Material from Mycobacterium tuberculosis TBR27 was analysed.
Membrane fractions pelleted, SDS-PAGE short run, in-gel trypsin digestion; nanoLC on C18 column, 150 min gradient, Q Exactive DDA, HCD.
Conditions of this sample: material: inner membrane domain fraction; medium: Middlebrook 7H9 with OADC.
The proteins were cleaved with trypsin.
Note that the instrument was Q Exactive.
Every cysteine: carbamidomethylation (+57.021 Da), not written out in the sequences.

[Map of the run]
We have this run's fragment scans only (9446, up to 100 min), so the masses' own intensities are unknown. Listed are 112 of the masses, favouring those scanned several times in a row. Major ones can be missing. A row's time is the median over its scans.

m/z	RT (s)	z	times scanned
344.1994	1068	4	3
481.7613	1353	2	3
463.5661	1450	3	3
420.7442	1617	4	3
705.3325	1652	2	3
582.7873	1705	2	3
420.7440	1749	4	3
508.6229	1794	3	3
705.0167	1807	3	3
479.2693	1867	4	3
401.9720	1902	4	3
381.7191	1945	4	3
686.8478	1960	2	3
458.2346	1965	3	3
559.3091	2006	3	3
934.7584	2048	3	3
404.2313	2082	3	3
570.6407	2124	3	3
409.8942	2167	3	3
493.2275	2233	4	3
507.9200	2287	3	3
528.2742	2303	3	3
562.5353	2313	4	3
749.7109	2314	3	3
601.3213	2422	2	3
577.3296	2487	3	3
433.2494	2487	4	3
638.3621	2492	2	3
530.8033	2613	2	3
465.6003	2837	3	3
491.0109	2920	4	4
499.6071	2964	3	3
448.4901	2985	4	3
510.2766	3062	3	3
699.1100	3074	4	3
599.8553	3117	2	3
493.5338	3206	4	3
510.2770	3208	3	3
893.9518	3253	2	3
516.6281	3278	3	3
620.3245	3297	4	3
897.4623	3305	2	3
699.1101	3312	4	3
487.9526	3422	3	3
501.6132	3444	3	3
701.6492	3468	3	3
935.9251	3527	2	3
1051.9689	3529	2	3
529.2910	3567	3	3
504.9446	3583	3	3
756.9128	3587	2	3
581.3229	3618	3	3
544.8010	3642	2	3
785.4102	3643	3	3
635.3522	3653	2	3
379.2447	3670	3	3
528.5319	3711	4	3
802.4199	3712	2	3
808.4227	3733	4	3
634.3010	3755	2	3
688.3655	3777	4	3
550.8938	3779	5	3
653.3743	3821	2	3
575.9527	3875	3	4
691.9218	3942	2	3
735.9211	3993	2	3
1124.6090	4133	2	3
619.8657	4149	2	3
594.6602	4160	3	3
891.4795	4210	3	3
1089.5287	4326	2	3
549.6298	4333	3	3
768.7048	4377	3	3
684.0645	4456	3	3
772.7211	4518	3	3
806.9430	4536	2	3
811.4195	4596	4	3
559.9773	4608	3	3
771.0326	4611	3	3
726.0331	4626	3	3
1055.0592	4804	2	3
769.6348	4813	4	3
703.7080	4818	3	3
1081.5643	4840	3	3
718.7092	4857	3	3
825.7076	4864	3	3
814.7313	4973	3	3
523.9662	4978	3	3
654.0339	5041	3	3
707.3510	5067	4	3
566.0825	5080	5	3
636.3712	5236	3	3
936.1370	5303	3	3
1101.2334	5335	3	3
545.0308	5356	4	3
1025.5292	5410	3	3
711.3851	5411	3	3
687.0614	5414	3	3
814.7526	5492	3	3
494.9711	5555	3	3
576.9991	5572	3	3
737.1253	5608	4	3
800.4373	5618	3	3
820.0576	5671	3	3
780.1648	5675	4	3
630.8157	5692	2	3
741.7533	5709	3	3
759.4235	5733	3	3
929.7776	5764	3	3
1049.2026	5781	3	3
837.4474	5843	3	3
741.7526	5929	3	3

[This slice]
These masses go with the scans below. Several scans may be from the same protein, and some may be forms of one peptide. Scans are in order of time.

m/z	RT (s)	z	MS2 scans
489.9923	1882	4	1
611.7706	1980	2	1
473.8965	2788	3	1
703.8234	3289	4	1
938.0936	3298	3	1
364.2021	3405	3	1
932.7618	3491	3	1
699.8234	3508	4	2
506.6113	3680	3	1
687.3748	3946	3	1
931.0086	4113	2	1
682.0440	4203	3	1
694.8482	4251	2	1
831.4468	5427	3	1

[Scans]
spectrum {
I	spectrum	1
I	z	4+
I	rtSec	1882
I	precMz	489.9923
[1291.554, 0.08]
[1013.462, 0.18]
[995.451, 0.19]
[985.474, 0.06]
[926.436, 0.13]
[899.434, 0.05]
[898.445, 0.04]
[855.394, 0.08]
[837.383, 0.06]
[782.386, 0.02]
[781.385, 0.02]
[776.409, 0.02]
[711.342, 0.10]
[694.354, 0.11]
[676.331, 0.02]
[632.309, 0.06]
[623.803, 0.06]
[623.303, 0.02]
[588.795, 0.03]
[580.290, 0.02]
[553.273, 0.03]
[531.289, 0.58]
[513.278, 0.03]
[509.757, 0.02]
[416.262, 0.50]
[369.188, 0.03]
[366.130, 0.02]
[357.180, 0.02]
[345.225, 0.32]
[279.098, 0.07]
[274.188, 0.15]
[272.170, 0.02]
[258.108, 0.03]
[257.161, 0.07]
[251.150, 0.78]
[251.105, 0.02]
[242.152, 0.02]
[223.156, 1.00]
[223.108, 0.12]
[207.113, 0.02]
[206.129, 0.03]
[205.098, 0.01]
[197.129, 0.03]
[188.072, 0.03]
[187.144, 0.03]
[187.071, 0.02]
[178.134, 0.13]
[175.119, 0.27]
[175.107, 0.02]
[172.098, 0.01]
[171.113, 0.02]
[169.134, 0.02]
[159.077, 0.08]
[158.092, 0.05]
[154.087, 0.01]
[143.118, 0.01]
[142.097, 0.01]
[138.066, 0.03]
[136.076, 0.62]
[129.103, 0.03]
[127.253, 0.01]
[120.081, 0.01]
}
Rank 1: HIPVDRQDGSASYDAAVR, probability 0.99
Marked peaks: 223.156 (a_2), 251.150 (b_2), 136.076 (Y immonium), 531.289 (y_5), 416.262 (y_4), 345.225 (y_3), 175.119 (y_1), 274.188 (y_2), 223.108 (int SY-CO), 694.354 (y_6), 711.342 (int PVDRQD), 159.077 (int SA), 279.098 (int YD), 257.161 (y_2-NH3), 632.309 (b_12^2+), 158.092 (y_1-NH3), 258.108 (int DAA), 588.795 (b_11^2+), 553.273 (b_10^2+), 369.188 (b_10^3+), 197.129 (int PV), 513.278 (y_5-H2O), 169.134 (int PV-CO), 366.130 (int SYD), 623.303 (b_12-H2O^2+), 251.105 (int SY), 187.071 (int DA), 781.385 (y_7), 509.757 (b_9^2+), 242.152 (int AAV), 171.113 (int AV), 357.180 (int DAAV), 143.118 (int AV-CO)

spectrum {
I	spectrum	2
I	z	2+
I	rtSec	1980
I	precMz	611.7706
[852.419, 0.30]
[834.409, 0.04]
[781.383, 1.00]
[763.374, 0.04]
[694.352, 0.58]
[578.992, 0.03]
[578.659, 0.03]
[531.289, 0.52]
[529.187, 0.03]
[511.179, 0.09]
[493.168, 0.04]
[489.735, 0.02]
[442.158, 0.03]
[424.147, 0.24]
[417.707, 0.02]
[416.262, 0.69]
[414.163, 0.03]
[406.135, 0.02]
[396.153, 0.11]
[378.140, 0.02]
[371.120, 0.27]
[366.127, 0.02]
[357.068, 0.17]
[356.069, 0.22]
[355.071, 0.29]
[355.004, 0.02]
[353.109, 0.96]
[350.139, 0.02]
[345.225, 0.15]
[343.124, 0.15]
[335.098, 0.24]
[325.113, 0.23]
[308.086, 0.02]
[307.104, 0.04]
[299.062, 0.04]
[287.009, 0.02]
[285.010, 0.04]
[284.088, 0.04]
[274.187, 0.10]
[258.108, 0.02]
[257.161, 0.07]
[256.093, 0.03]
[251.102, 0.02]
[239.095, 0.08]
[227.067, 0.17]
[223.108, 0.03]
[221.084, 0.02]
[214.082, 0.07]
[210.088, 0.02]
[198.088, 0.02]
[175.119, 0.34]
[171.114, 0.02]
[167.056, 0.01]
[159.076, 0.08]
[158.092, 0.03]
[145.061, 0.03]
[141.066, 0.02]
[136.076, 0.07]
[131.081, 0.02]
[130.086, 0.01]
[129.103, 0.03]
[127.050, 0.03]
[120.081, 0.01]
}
Against scan 1, the neutral mass is about 734.41 Da lighter. The peaks in common include that scan's y_1, y_2, y_3, y_4, y_5, y_6 and y_7.
Rank 1: [Gln->pyro-Glu]-QDGSASYDAAVR, probability 0.99
Marked peaks: 781.383 (y_7), 353.109 (b_4-H2O), 416.262 (y_4), 694.352 (y_6), 531.289 (y_5), 175.119 (y_1), 852.419 (y_8), 371.120 (b_4), 424.147 (b_5-H2O), 227.067 (b_2), 345.225 (y_3), 343.124 (a_4), 274.187 (y_2), 511.179 (b_6-H2O), 159.076 (int SA), 136.076 (Y immonium), 257.161 (y_2-NH3), 834.409 (y_8-H2O), 284.088 (b_3), 763.374 (y_7-H2O), 442.158 (b_5), 256.093 (a_3), 529.187 (b_6), 158.092 (y_1-NH3), 223.108 (int SY-CO), 414.163 (a_5), 127.050 (int GS-H2O), 145.061 (int GS), 141.066 (int SA-H2O), 489.735 (y_10-H2O^2+), 131.081 (int SA-CO), 417.707 (y_8-H2O^2+), 350.139 (int YDA), 366.127 (int SYD), 171.114 (int AV), 258.108 (int DAA), 251.102 (int SY)

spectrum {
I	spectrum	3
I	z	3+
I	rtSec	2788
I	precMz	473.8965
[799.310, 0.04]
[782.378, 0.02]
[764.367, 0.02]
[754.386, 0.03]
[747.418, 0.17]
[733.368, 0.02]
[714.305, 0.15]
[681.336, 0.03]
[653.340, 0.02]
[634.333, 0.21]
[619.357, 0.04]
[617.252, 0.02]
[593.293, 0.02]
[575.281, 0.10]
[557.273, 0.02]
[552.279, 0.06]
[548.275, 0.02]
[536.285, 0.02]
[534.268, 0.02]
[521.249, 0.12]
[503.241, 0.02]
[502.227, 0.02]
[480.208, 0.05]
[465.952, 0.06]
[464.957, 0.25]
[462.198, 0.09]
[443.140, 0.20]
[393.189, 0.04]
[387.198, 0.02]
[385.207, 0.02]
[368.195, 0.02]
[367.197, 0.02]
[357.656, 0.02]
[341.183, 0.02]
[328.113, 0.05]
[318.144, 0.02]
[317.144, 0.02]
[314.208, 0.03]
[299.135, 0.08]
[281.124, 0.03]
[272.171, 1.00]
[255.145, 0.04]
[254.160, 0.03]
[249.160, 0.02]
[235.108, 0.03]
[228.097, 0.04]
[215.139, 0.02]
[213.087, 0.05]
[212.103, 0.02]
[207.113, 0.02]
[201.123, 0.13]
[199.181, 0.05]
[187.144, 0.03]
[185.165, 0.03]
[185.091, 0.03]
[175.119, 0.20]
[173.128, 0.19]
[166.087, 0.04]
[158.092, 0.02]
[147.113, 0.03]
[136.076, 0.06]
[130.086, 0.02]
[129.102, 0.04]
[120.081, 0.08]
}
Rank 1: SGTAYLLPDDDPR, probability 0.99
Marked peaks: 272.171 (y_2), 443.140 (int PDDD), 175.119 (y_1), 714.305 (y_6), 575.281 (b_6-H2O), 462.198 (b_5-H2O), 299.135 (b_4-H2O), 136.076 (Y immonium), 480.208 (b_5), 328.113 (int PDD), 213.087 (int PD), 255.145 (y_2-NH3), 228.097 (b_3-H2O), 235.108 (int AY), 185.091 (int PD-CO), 254.160 (y_2-H2O), 593.293 (b_6), 617.252 (y_5), 502.227 (y_4), 357.656 (y_6^2+), 158.092 (y_1-NH3), 317.144 (b_4), 207.113 (int AY-CO), 387.198 (y_3)

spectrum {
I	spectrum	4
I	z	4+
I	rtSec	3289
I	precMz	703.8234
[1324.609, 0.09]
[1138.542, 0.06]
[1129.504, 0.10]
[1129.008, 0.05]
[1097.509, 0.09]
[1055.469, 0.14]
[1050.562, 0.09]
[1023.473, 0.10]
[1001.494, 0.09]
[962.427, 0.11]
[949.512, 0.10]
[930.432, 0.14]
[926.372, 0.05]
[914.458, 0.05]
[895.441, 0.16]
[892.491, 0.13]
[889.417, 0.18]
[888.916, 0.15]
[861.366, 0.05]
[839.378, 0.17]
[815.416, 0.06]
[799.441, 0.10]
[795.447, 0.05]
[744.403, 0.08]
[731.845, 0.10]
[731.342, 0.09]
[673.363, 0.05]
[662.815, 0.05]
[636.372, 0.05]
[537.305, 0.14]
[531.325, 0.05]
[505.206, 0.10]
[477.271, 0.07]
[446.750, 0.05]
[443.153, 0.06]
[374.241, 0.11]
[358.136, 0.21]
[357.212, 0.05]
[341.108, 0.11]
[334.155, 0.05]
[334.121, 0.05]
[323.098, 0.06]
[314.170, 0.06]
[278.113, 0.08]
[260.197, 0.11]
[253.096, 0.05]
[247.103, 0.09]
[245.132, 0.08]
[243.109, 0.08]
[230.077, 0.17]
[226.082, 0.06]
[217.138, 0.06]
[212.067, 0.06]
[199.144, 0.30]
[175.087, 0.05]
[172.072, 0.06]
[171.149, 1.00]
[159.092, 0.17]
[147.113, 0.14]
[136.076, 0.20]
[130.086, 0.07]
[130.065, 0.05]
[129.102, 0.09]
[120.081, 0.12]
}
Rank 1: VVDNQFWM[Oxidation]VSEHGEHSDYVYNIK, probability 0.99
Marked peaks: 171.149 (a_2), 199.144 (b_2), 358.136 (int DNQ), 136.076 (Y immonium), 889.417 (b_7), 159.092 (W immonium), 839.378 (y_14^2+), 230.077 (int DN), 888.916 (y_15^2+), 147.113 (y_1), 537.305 (y_4), 1055.469 (y_17^2+), 930.432 (y_16-CH4SO^2+), 120.081 (F immonium), 374.241 (y_3), 260.197 (y_2), 962.427 (y_16^2+), 1023.473 (y_17-CH4SO^2+), 505.206 (int DNQF), 799.441 (y_6), 731.845 (y_12^2+ 13C), 1129.504 (y_18^2+ 13C), 731.342 (y_12^2+), 1001.494 (y_8), 129.102 (y_1-H2O), 1324.609 (y_11), 278.113 (int YN), 243.109 (int NQ), 130.086 (y_1-NH3), 1138.542 (y_9), 314.170 (b_3), 662.815 (y_11^2+), 357.212 (y_3-NH3), 1129.008 (y_18^2+), 636.372 (y_5), 334.155 (int FW), 914.458 (y_7), 334.121 (int WM[Oxidation])

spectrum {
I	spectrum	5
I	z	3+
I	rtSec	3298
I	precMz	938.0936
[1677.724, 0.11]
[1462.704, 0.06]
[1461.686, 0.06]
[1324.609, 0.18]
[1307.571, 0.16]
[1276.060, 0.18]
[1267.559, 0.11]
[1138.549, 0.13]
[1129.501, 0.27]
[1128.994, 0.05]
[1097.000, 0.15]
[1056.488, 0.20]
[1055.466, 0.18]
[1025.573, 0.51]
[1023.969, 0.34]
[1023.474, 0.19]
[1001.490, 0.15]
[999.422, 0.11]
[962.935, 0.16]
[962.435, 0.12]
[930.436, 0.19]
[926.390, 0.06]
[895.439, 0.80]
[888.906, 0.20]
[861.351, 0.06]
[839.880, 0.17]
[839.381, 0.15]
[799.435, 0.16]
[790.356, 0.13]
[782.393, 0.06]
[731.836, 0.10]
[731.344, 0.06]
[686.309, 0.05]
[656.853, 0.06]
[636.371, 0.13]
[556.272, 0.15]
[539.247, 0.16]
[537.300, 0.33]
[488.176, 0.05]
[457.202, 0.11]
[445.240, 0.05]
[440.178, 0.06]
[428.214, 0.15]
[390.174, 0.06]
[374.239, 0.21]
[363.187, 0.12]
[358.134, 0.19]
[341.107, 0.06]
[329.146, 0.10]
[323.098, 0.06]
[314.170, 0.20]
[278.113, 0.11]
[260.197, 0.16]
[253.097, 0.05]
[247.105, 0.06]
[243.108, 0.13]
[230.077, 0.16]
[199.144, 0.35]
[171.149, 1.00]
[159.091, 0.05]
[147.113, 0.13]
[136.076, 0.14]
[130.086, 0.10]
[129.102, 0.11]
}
Same neutral mass as scan 4, in a different charge state and at about the same time. Shared peaks include that scan's y_9, y_11, y_12^2+, y_14^2+, y_15^2+, y_16^2+, y_17^2+ and y_18^2+.
Rank 1: VVDNQFWM[Oxidation]VSEHGEHSDYVYNIK, probability 0.99
Marked peaks: 171.149 (a_2), 199.144 (b_2), 1023.969 (y_17-CH4SO^2+ 13C), 537.300 (y_4), 1129.501 (b_19-H2O^2+), 374.239 (y_3), 314.170 (b_3), 888.906 (y_15^2+), 930.436 (y_16-CH4SO^2+), 358.134 (int DNQ), 1023.474 (y_17-CH4SO^2+), 1055.466 (y_17^2+), 1324.609 (y_11), 839.880 (y_14^2+ 13C), 260.197 (y_2), 1307.571 (y_21^2+), 962.935 (y_16^2+ 13C), 230.077 (int DN), 799.435 (y_6), 539.247 (b_5-NH3), 556.272 (b_5), 1097.000 (y_18-CH4SO^2+), 839.381 (y_14^2+), 428.214 (b_4), 1001.490 (y_8), 136.076 (Y immonium), 243.108 (int NQ), 636.371 (y_5), 1138.549 (y_9), 147.113 (y_1), 962.435 (y_16^2+), 278.113 (int YN), 129.102 (y_1-H2O), 1677.724 (y_14), 457.202 (int VDNQ), 329.146 (int VDN), 731.836 (y_12^2+ 13C), 130.086 (y_1-NH3), 1462.704 (y_12 13C), 731.344 (y_12^2+), 1461.686 (y_12), 390.174 (int NQF), 782.393 (y_6-NH3), 686.309 (b_6-NH3), 1128.994 (y_18^2+), 159.091 (W immonium)

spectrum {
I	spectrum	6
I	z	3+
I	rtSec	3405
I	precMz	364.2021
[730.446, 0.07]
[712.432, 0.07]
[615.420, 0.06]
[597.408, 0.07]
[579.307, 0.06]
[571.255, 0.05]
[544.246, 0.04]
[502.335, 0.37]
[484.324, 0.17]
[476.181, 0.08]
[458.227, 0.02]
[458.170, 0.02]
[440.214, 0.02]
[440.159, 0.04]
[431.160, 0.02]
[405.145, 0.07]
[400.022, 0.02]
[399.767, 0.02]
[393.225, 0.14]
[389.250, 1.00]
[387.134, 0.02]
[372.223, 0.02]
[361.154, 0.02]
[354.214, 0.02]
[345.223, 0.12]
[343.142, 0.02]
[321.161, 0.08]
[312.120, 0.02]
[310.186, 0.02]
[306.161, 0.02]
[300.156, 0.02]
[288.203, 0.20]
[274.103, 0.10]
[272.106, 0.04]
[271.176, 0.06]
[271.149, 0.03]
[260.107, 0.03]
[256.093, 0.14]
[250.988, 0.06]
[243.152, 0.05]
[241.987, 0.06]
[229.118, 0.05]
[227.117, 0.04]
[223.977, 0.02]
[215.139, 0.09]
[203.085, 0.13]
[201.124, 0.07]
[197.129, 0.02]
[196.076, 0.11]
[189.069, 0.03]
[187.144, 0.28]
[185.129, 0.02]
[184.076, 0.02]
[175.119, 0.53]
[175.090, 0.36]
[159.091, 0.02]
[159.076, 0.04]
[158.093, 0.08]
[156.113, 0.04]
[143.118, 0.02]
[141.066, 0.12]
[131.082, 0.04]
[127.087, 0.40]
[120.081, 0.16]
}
Rank 1: AMGTDLLTIR, probability 0.99
Marked peaks: 389.250 (y_3), 175.119 (y_1), 502.335 (y_4), 175.090 (a_2), 187.144 (int LT-CO), 288.203 (y_2), 484.324 (y_4-H2O), 256.093 (int GTD-H2O), 203.085 (b_2), 141.066 (int GT-H2O), 274.103 (int GTD), 215.139 (int LT), 158.093 (y_1-NH3), 476.181 (b_5), 712.432 (y_6-H2O), 597.408 (y_5-H2O), 405.145 (int MGTD), 201.124 (int DL-CO), 730.446 (y_6), 615.420 (y_5), 271.176 (y_2-NH3), 571.255 (b_6-H2O), 229.118 (int DL), 159.076 (int GT), 131.082 (int GT-CO), 260.107 (b_3), 189.069 (int MG), 372.223 (y_3-NH3), 458.170 (b_5-H2O), 197.129 (int LT-H2O), 343.142 (b_4-H2O), 361.154 (b_4)

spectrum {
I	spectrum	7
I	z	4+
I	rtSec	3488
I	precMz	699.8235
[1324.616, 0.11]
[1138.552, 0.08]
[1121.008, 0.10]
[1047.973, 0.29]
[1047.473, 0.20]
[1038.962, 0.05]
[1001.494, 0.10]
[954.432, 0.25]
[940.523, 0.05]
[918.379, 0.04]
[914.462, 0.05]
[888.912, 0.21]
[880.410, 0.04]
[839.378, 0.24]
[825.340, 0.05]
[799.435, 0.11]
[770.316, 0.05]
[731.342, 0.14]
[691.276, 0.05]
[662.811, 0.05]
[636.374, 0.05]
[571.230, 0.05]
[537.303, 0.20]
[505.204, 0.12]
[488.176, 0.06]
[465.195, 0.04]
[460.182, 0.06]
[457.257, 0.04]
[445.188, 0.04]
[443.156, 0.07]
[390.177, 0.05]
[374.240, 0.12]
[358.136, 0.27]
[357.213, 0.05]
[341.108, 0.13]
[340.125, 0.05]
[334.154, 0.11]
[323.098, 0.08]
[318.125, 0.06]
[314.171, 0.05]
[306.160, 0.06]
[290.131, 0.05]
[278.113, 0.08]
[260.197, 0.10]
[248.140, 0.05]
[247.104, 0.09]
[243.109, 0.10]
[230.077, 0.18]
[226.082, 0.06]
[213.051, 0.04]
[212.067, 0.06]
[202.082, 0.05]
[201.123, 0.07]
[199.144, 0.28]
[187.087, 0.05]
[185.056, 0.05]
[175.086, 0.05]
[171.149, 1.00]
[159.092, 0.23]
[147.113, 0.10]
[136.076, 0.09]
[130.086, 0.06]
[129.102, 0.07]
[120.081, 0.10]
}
Compared with scan 5, the neutral mass is about 15.99 Da lighter. The peaks in common include scan 5's y_5, y_6, y_8, y_9, y_11, y_12^2+, y_14^2+ and y_15^2+. Moved by the same mass, divided by the ion's charge: that scan's y_16^2+ to 954.432, y_17^2+ to 1047.473, y_18^2+ to 1121.008.
Rank 1: VVDNQFWMVSEHGEHSDYVYNIK, probability 0.99
Marked peaks: 171.149 (a_2), 1047.973 (y_17^2+ 13C), 199.144 (b_2), 358.136 (int DNQ), 954.432 (y_16^2+), 839.378 (y_14^2+), 159.092 (W immonium), 888.912 (y_15^2+), 1047.473 (y_17^2+), 537.303 (y_4), 230.077 (int DN), 731.342 (y_12^2+), 374.240 (y_3), 505.204 (int DNQF), 799.435 (y_6), 1324.616 (y_11), 334.154 (int FW), 147.113 (y_1), 1001.494 (y_8), 260.197 (y_2), 120.081 (F immonium), 1121.008 (y_18^2+), 243.109 (int NQ), 136.076 (Y immonium), 278.113 (int YN), 1138.552 (y_9), 129.102 (y_1-H2O), 306.160 (int FW-CO), 130.086 (y_1-NH3), 318.125 (int WM), 357.213 (y_3-NH3), 340.125 (int HSD), 914.462 (y_7), 1038.962 (y_17-NH3^2+), 390.177 (int NQF), 202.082 (int DN-CO), 314.171 (b_3), 662.811 (y_11^2+), 290.131 (int WM-CO), 636.374 (y_5), 465.195 (int FWM)

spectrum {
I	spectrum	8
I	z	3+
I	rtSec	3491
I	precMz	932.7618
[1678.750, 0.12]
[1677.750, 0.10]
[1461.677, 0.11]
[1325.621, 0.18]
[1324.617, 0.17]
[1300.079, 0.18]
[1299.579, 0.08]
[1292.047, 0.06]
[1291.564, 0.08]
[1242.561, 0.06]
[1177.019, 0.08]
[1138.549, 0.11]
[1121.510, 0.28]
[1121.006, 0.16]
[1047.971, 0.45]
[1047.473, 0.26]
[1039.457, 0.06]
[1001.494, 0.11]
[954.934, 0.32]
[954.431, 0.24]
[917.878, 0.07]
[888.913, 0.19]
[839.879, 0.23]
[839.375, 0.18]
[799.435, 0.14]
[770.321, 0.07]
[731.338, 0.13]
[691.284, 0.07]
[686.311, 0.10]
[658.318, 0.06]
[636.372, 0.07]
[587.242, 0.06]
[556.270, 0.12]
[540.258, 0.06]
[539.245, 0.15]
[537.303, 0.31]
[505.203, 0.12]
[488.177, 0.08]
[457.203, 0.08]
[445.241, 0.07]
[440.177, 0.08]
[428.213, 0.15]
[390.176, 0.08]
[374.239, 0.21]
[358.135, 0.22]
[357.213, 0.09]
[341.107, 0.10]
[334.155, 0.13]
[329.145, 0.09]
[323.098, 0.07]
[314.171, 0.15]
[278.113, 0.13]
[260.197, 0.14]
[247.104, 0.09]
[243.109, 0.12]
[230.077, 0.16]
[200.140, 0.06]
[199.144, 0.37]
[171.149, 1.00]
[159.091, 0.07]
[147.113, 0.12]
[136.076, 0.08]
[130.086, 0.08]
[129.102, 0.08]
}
Same neutral mass as scan 7, in a different charge state and at about the same time. Recurring here: that scan's y_9, y_11, y_12^2+, y_14^2+, y_15^2+, y_16^2+, y_17^2+ and y_18^2+.
Rank 1: VVDNQFWMVSEHGEHSDYVYNIK, probability 0.99
Marked peaks: 171.149 (a_2), 1047.971 (y_17^2+ 13C), 199.144 (b_2), 954.934 (y_16^2+ 13C), 537.303 (y_4), 1121.510 (y_18^2+ 13C), 1047.473 (y_17^2+), 954.431 (y_16^2+), 839.879 (y_14^2+ 13C), 358.135 (int DNQ), 374.239 (y_3), 888.913 (y_15^2+), 839.375 (y_14^2+), 1325.621 (y_11 13C), 1300.079 (y_21^2+ 13C), 1324.617 (y_11), 230.077 (int DN), 1121.006 (y_18^2+), 428.213 (b_4), 539.245 (b_5-NH3), 314.171 (b_3), 799.435 (y_6), 260.197 (y_2), 334.155 (int FW), 731.338 (y_12^2+), 278.113 (int YN), 243.109 (int NQ), 556.270 (b_5), 147.113 (y_1), 1678.750 (y_14 13C), 505.203 (int DNQF), 1138.549 (y_9), 1001.494 (y_8), 1461.677 (y_12), 686.311 (b_6-NH3), 1677.750 (y_14), 357.213 (y_3-NH3), 329.145 (int VDN), 1299.579 (y_21^2+), 390.176 (int NQF), 457.203 (int VDNQ), 136.076 (Y immonium), 130.086 (y_1-NH3), 129.102 (y_1-H2O), 159.091 (W immonium), 636.372 (y_5), 540.258 (b_5-NH3 13C)

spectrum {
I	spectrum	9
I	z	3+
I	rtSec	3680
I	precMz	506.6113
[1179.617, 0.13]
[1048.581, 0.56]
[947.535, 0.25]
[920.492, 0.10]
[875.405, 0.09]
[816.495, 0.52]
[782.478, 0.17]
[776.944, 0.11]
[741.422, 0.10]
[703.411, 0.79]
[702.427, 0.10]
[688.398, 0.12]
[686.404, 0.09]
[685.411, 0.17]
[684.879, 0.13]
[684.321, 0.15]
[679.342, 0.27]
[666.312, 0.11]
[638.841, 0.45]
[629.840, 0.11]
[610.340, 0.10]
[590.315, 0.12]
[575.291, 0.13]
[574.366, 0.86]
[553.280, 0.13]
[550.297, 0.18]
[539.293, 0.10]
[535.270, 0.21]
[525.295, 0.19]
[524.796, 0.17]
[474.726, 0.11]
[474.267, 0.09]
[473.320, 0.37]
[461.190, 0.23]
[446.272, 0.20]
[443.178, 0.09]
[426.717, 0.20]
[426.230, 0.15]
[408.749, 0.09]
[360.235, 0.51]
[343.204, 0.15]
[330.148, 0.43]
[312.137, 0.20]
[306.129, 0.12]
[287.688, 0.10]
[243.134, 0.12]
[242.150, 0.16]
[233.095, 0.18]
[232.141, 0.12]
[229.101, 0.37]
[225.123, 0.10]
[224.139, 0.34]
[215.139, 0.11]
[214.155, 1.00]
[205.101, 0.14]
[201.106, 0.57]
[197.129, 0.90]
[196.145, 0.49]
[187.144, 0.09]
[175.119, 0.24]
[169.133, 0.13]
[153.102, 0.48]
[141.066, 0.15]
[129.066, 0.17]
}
Rank 1: QLPMTMLETIGRK, probability 0.99
Marked peaks: 214.155 (a_2), 197.129 (int TI-H2O), 574.366 (y_5), 703.411 (y_6), 201.106 (int PM-CO), 1048.581 (y_9), 816.495 (y_7), 360.235 (y_3), 638.841 (y_11^2+), 330.148 (int PMT), 473.320 (y_4), 229.101 (int PM), 224.139 (b_2-H2O), 947.535 (y_8), 461.190 (int PMTM), 312.137 (int PMT-H2O), 525.295 (y_9^2+ 13C), 233.095 (int MT), 524.796 (y_9^2+), 242.150 (b_2), 684.321 (b_6-H2O), 426.230 (y_11^3+), 205.101 (int MT-CO), 1179.617 (y_10), 553.280 (b_5-H2O), 590.315 (y_10^2+), 243.134 (int LE), 215.139 (int TI), 629.840 (y_11-H2O^2+), 225.123 (b_2-NH3), 287.688 (y_5^2+), 474.267 (y_8^2+), 187.144 (int TI-CO), 408.749 (y_7^2+)

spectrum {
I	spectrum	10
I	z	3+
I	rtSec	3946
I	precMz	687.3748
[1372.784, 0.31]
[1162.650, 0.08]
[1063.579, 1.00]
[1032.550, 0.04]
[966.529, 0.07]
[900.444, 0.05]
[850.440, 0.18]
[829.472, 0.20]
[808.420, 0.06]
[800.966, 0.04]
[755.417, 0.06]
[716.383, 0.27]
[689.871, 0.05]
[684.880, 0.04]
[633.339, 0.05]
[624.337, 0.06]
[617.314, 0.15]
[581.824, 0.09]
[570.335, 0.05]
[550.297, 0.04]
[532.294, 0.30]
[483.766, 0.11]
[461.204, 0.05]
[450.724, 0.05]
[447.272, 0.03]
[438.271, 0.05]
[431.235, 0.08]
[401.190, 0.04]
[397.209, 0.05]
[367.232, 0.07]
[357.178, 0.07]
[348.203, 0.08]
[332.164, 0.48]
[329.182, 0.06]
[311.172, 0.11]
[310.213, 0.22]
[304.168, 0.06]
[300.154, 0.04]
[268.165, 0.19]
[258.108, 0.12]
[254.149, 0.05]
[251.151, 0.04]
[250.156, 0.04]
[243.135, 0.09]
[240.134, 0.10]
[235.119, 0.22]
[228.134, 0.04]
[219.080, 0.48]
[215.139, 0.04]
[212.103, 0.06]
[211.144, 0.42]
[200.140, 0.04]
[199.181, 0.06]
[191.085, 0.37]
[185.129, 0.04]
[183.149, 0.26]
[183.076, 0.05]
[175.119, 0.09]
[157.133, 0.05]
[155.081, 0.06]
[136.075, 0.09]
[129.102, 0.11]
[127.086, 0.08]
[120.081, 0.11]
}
Rank 1: M[Oxidation]AIEAGVPIVPHIVWGAQR, probability 0.99
Marked peaks: 1063.579 (y_9), 332.164 (b_3), 219.080 (b_2), 211.144 (int PI), 191.085 (a_2), 1372.784 (y_12), 532.294 (y_9^2+), 716.383 (y_6), 183.149 (int PI-CO), 235.119 (int PH), 310.213 (int VPI), 829.472 (y_7), 268.165 (b_3-CH4SO), 617.314 (y_5), 258.108 (int EAG), 483.766 (y_8^2+), 581.824 (y_10^2+), 175.119 (y_1), 243.135 (int IE), 431.235 (y_4), 1162.650 (y_10), 348.203 (int PHI), 966.529 (y_8), 367.232 (int GVPI), 357.178 (int EAGV), 155.081 (b_2-CH4SO), 624.337 (b_7-CH4SO), 304.168 (a_3), 157.133 (int AI-CO), 397.209 (b_4-CH4SO), 461.204 (b_4), 254.149 (int GVP), 215.139 (int IE-CO), 228.134 (int AGV), 185.129 (int AI), 251.151 (int HI), 447.272 (int IVPH)

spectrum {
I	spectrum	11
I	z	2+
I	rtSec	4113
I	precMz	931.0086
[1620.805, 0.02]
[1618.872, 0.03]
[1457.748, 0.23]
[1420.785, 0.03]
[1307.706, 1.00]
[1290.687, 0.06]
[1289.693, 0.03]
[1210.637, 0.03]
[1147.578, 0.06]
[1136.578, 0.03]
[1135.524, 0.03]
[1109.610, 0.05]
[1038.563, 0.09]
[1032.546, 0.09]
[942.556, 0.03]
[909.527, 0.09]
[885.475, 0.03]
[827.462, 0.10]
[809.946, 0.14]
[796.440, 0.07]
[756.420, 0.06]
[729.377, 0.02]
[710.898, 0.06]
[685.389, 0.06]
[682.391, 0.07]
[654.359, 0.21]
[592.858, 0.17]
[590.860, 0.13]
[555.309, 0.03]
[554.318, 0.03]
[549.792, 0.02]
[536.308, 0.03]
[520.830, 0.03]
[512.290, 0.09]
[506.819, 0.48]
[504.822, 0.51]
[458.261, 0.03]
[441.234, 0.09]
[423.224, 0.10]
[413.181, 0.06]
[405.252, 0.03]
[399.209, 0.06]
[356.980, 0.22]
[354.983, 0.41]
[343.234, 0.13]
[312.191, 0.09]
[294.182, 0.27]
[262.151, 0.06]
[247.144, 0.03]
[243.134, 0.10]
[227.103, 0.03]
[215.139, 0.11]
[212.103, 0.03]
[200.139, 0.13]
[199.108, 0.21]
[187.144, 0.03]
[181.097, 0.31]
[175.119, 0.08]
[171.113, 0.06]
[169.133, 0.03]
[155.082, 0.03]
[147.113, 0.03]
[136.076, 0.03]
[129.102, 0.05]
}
Rank 1: IEPTLPTAELNGLLHSR, probability 0.99
Marked peaks: 1307.706 (y_12), 181.097 (int PT-H2O), 654.359 (y_12^2+), 199.108 (int PT), 809.946 (y_15^2+), 215.139 (a_2), 423.224 (b_4-H2O), 243.134 (b_2), 909.527 (y_8), 1038.563 (y_9), 441.234 (b_4), 312.191 (a_3), 512.290 (y_4), 175.119 (y_1), 796.440 (y_7), 682.391 (y_6), 710.898 (y_13^2+), 399.209 (y_3), 171.113 (int GL), 262.151 (y_2), 1290.687 (y_12-NH3), 1109.610 (y_10), 554.318 (b_5), 227.103 (int EP), 536.308 (b_5-H2O), 1420.785 (y_13), 1210.637 (y_11), 1289.693 (y_12-H2O), 1618.872 (y_15), 555.309 (y_10^2+)
Likely interfering peptide: NLPAGHGLNAQTGVYEDLLAAGVADPVK, charge 3, m/z 930.82; its peaks: 147.113 (y_1), 343.234 (y_3), 458.261 (y_4), 685.389 (y_7), 756.420 (y_8), 827.462 (y_9)

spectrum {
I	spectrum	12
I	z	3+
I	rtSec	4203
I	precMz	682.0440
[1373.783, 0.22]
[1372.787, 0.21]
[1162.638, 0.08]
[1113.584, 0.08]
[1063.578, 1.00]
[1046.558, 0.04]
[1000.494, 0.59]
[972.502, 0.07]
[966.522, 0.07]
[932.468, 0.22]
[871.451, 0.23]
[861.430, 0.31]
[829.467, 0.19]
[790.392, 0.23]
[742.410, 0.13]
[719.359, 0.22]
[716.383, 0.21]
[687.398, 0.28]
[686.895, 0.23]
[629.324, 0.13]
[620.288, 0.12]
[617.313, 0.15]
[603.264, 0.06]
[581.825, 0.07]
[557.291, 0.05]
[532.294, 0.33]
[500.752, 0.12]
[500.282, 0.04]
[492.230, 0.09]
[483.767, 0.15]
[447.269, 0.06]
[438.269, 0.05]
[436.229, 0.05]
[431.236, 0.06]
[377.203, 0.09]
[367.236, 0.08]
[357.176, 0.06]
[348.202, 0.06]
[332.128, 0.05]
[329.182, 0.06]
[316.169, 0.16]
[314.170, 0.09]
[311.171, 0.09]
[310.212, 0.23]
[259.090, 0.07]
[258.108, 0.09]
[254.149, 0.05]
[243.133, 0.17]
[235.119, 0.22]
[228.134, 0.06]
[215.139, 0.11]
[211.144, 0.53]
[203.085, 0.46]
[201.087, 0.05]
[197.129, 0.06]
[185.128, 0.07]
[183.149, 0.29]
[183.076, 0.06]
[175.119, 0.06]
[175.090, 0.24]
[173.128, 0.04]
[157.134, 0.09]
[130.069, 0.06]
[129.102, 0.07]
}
Against scan 10, this peptide measures about 15.99 Da lighter. Recurring here: scan 10's y_7, y_8, y_8^2+, y_9, y_9^2+, y_10, y_10^2+ and y_12. Shifted by that mass: that scan's b_2 to 203.085, b_3 to 316.169.
Rank 1: MAIEAGVPIVPHIVWGAQR, probability 0.99
Marked peaks: 1063.578 (y_9), 211.144 (int PI), 203.085 (b_2), 532.294 (y_9^2+), 183.149 (int PI-CO), 687.398 (y_12^2+ 13C), 175.090 (a_2), 310.212 (int VPI), 686.895 (y_12^2+), 1373.783 (y_12 13C), 235.119 (int PH), 716.383 (y_6), 1372.787 (y_12), 829.467 (y_7), 243.133 (int IE), 316.169 (b_3), 483.767 (y_8^2+), 617.313 (y_5), 215.139 (int IE-CO), 314.170 (int AIE), 258.108 (int EAG), 157.134 (int AI-CO), 367.236 (int GVPI), 1162.638 (y_10), 185.128 (int AI), 581.825 (y_10^2+), 966.522 (y_8), 197.129 (int VP), 183.076 (int EA-H2O), 228.134 (int AGV), 348.202 (int PHI), 175.119 (y_1), 447.269 (int IVPH), 431.236 (y_4), 357.176 (int EAGV), 254.149 (int GVP), 201.087 (int EA), 1046.558 (y_9-NH3)

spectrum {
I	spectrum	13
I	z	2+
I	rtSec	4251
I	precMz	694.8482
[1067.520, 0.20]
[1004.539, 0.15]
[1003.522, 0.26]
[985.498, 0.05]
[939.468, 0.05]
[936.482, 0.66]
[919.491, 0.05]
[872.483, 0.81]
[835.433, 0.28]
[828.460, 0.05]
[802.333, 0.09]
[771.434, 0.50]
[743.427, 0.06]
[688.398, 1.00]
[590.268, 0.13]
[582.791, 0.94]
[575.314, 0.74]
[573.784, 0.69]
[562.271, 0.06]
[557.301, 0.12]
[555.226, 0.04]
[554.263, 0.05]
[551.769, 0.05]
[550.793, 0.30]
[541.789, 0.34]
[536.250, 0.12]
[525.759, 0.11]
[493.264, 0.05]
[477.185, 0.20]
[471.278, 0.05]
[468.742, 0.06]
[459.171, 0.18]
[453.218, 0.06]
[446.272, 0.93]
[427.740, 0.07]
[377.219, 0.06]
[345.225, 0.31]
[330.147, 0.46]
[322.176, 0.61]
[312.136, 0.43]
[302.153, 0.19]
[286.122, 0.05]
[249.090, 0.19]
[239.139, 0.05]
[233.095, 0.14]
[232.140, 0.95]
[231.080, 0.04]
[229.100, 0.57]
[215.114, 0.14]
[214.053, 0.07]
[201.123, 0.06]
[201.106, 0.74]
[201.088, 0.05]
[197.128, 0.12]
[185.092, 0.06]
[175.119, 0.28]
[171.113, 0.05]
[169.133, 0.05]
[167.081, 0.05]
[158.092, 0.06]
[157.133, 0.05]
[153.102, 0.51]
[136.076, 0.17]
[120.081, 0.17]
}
Rank 1: [Gln->pyro-Glu]-QLPMTM[Oxidation]LETIGR, probability 0.99
Marked peaks: 688.398 (y_6), 232.140 (y_2), 582.791 (y_10^2+), 446.272 (y_4), 872.483 (y_8-CH4SO), 575.314 (y_5), 201.106 (int PM-CO), 573.784 (y_10-H2O^2+), 936.482 (y_8), 322.176 (b_3), 229.100 (int PM), 771.434 (y_7-CH4SO), 330.147 (int PMT), 312.136 (int PMT-H2O), 345.225 (y_3), 550.793 (y_10-CH4SO^2+), 835.433 (y_7), 175.119 (y_1), 1003.522 (y_9-CH4SO), 477.185 (int PMTM[Oxidation]), 1067.520 (y_9), 249.090 (int TM[Oxidation]), 1004.539 (y_9-CH4SO 13C), 215.114 (y_2-NH3), 233.095 (int MT), 590.268 (int PMTM[Oxidation]L), 197.128 (a_2), 557.301 (y_5-H2O), 536.250 (b_5-H2O), 468.742 (y_8^2+), 158.092 (y_1-NH3), 453.218 (b_4), 171.113 (int IG), 554.263 (b_5), 231.080 (int TM[Oxidation]-H2O)

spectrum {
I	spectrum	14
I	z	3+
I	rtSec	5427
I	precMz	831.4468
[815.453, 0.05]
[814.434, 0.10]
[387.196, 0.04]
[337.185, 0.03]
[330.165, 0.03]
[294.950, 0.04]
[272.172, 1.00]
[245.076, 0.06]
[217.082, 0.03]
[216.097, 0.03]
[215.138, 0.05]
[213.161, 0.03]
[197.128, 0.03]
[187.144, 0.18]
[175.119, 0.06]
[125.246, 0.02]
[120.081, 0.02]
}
Rank 1: TIDEPGLSPVLVATDGLSQLVDPR, probability 0.90
Marked peaks: 272.172 (y_2), 187.144 (a_2), 814.434 (y_7), 175.119 (y_1), 245.076 (int DE), 215.138 (b_2), 387.196 (y_3), 330.165 (b_3), 217.082 (int TD), 216.097 (int SQ), 197.128 (b_2-H2O), 213.161 (int VL)

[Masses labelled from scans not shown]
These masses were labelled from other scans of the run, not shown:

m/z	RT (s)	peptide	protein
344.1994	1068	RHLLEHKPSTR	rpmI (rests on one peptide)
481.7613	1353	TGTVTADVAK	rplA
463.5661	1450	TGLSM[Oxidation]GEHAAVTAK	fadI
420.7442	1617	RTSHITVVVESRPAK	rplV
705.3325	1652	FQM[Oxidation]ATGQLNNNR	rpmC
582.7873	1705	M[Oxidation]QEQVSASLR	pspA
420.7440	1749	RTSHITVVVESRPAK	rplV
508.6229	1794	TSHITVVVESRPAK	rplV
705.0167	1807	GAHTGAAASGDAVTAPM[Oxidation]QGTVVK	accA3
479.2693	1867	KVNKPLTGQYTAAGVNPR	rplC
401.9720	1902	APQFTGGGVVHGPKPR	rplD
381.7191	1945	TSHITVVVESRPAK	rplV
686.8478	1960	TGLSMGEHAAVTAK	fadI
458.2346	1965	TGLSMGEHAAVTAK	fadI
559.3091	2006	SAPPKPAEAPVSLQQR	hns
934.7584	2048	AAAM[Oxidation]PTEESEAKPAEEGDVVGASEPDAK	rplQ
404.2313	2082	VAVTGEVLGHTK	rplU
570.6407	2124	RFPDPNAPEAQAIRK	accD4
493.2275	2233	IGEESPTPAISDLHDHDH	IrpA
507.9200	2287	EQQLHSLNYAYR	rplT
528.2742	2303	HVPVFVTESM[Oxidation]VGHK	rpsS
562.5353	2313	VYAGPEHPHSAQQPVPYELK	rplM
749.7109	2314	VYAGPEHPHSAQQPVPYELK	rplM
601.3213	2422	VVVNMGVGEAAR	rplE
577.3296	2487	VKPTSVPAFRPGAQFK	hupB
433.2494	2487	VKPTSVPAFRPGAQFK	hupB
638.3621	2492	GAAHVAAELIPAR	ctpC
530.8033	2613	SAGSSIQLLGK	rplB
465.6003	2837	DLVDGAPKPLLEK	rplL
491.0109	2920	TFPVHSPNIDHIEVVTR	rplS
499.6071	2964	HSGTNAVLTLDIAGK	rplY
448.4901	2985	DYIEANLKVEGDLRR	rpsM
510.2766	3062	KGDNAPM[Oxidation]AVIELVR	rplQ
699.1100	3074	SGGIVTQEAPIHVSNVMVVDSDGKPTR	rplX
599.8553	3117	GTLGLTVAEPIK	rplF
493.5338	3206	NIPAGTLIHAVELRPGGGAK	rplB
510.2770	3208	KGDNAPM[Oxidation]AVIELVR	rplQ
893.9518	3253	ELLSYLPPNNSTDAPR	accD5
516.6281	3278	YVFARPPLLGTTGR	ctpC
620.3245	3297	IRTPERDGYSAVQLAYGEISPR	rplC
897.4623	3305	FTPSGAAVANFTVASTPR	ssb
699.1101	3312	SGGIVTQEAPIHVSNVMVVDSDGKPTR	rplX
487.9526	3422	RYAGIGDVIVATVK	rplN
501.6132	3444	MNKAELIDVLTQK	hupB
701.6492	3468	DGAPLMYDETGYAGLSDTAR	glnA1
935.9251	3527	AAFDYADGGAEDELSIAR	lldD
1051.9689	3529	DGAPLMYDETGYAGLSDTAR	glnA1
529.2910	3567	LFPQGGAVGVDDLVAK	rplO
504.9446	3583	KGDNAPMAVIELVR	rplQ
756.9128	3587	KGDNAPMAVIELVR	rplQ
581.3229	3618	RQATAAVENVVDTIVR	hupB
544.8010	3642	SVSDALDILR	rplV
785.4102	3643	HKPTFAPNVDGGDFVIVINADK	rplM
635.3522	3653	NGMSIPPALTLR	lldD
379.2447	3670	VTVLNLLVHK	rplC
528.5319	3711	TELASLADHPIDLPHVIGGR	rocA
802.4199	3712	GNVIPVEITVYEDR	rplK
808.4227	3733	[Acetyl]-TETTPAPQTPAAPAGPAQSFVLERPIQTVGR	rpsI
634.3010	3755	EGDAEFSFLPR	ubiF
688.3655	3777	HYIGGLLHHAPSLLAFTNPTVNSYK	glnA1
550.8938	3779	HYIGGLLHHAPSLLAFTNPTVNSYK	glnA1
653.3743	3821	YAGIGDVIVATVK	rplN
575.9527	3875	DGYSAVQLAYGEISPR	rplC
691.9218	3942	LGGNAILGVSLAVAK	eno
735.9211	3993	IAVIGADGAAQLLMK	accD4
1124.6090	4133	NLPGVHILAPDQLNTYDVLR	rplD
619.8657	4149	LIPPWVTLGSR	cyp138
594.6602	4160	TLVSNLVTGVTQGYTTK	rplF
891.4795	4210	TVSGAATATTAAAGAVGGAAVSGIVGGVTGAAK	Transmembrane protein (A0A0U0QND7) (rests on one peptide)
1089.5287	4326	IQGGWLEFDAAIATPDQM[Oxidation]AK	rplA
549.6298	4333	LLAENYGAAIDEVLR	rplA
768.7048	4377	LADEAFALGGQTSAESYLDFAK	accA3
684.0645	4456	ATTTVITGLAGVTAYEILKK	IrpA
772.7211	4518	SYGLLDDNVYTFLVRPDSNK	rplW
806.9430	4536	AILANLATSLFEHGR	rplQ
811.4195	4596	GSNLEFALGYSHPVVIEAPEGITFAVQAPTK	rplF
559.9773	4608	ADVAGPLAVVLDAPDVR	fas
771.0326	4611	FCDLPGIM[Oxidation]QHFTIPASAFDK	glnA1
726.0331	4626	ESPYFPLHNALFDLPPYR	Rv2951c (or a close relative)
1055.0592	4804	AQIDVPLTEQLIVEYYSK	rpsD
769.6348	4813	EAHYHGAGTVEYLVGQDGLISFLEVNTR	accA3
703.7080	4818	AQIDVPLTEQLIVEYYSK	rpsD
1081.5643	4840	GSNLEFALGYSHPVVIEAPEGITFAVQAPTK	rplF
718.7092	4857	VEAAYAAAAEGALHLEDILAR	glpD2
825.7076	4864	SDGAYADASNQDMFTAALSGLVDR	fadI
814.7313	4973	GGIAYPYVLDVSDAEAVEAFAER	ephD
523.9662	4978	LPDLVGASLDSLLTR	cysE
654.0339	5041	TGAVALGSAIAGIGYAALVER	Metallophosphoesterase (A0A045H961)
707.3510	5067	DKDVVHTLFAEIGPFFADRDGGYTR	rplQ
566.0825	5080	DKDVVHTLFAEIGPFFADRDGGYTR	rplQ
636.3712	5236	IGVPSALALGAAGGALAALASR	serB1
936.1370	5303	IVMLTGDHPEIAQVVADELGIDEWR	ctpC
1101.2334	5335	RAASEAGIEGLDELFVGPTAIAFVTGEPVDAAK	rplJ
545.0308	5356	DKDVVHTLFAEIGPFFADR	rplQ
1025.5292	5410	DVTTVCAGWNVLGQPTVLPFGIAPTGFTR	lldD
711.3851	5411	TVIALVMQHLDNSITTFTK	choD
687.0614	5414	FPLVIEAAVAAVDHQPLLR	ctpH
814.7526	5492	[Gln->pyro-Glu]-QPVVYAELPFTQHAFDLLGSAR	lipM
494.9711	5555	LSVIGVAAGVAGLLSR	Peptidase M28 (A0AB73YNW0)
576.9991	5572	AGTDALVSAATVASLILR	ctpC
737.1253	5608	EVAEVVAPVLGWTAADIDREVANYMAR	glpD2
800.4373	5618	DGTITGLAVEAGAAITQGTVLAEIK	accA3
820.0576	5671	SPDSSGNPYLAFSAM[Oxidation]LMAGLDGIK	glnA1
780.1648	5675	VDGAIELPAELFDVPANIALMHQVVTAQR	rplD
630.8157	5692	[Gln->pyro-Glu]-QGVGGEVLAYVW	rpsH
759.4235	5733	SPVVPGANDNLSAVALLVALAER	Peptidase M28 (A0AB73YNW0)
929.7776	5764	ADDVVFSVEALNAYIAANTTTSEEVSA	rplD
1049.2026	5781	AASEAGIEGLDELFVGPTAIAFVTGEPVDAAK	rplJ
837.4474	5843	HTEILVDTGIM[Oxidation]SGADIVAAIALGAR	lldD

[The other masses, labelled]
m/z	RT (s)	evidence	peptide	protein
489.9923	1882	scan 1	HIPVDRQDGSASYDAAVR	Acyltransferase (A0A655AFC1)
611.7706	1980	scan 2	[Gln->pyro-Glu]-QDGSASYDAAVR	Acyltransferase (A0A655AFC1)
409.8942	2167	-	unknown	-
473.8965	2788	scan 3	SGTAYLLPDDDPR	Nitroreductase family deazaflavin-dependent oxidoreductase (A0AB73YZ02)
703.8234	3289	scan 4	VVDNQFWM[Oxidation]VSEHGEHSDYVYNIK	Nitroreductase family deazaflavin-dependent oxidoreductase (A0AB73YZ02)
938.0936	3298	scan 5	VVDNQFWM[Oxidation]VSEHGEHSDYVYNIK	Nitroreductase family deazaflavin-dependent oxidoreductase (A0AB73YZ02)
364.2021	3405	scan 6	AMGTDLLTIR	Nitroreductase family deazaflavin-dependent oxidoreductase (A0AB73YZ02)
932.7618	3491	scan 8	VVDNQFWMVSEHGEHSDYVYNIK	Nitroreductase family deazaflavin-dependent oxidoreductase (A0AB73YZ02)
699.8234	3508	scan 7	VVDNQFWMVSEHGEHSDYVYNIK	Nitroreductase family deazaflavin-dependent oxidoreductase (A0AB73YZ02)
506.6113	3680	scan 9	QLPMTMLETIGRK	Nitroreductase family deazaflavin-dependent oxidoreductase (A0AB73YZ02)
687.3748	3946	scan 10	M[Oxidation]AIEAGVPIVPHIVWGAQR	Acyltransferase (A0A655AFC1)
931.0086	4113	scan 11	IEPTLPTAELNGLLHSR	Acyltransferase (A0A655AFC1)
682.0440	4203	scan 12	MAIEAGVPIVPHIVWGAQR	Acyltransferase (A0A655AFC1)
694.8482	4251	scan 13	[Gln->pyro-Glu]-QLPMTM[Oxidation]LETIGR	Nitroreductase family deazaflavin-dependent oxidoreductase (A0AB73YZ02)
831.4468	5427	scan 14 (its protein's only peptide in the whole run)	TIDEPGLSPVLVATDGLSQLVDPR	cpsY (rests on one peptide)
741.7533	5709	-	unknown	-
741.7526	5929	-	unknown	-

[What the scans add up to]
- Scans 1, 2, 10, 11 and 12: 4 peptides of Acyltransferase (ERS027646_02175, A0A655AFC1). These scans cover residues 88-105, 137-155 and 180-196 of its 259 residues.
- Scans 3, 4, 5, 6, 7, 8, 9 and 13: 5 peptides of Nitroreductase family deazaflavin-dependent oxidoreductase (DSJ38_07655, A0AB73YZ02). These scans cover residues 26-38, 51-73, 88-100 and 116-125 of its 129 residues.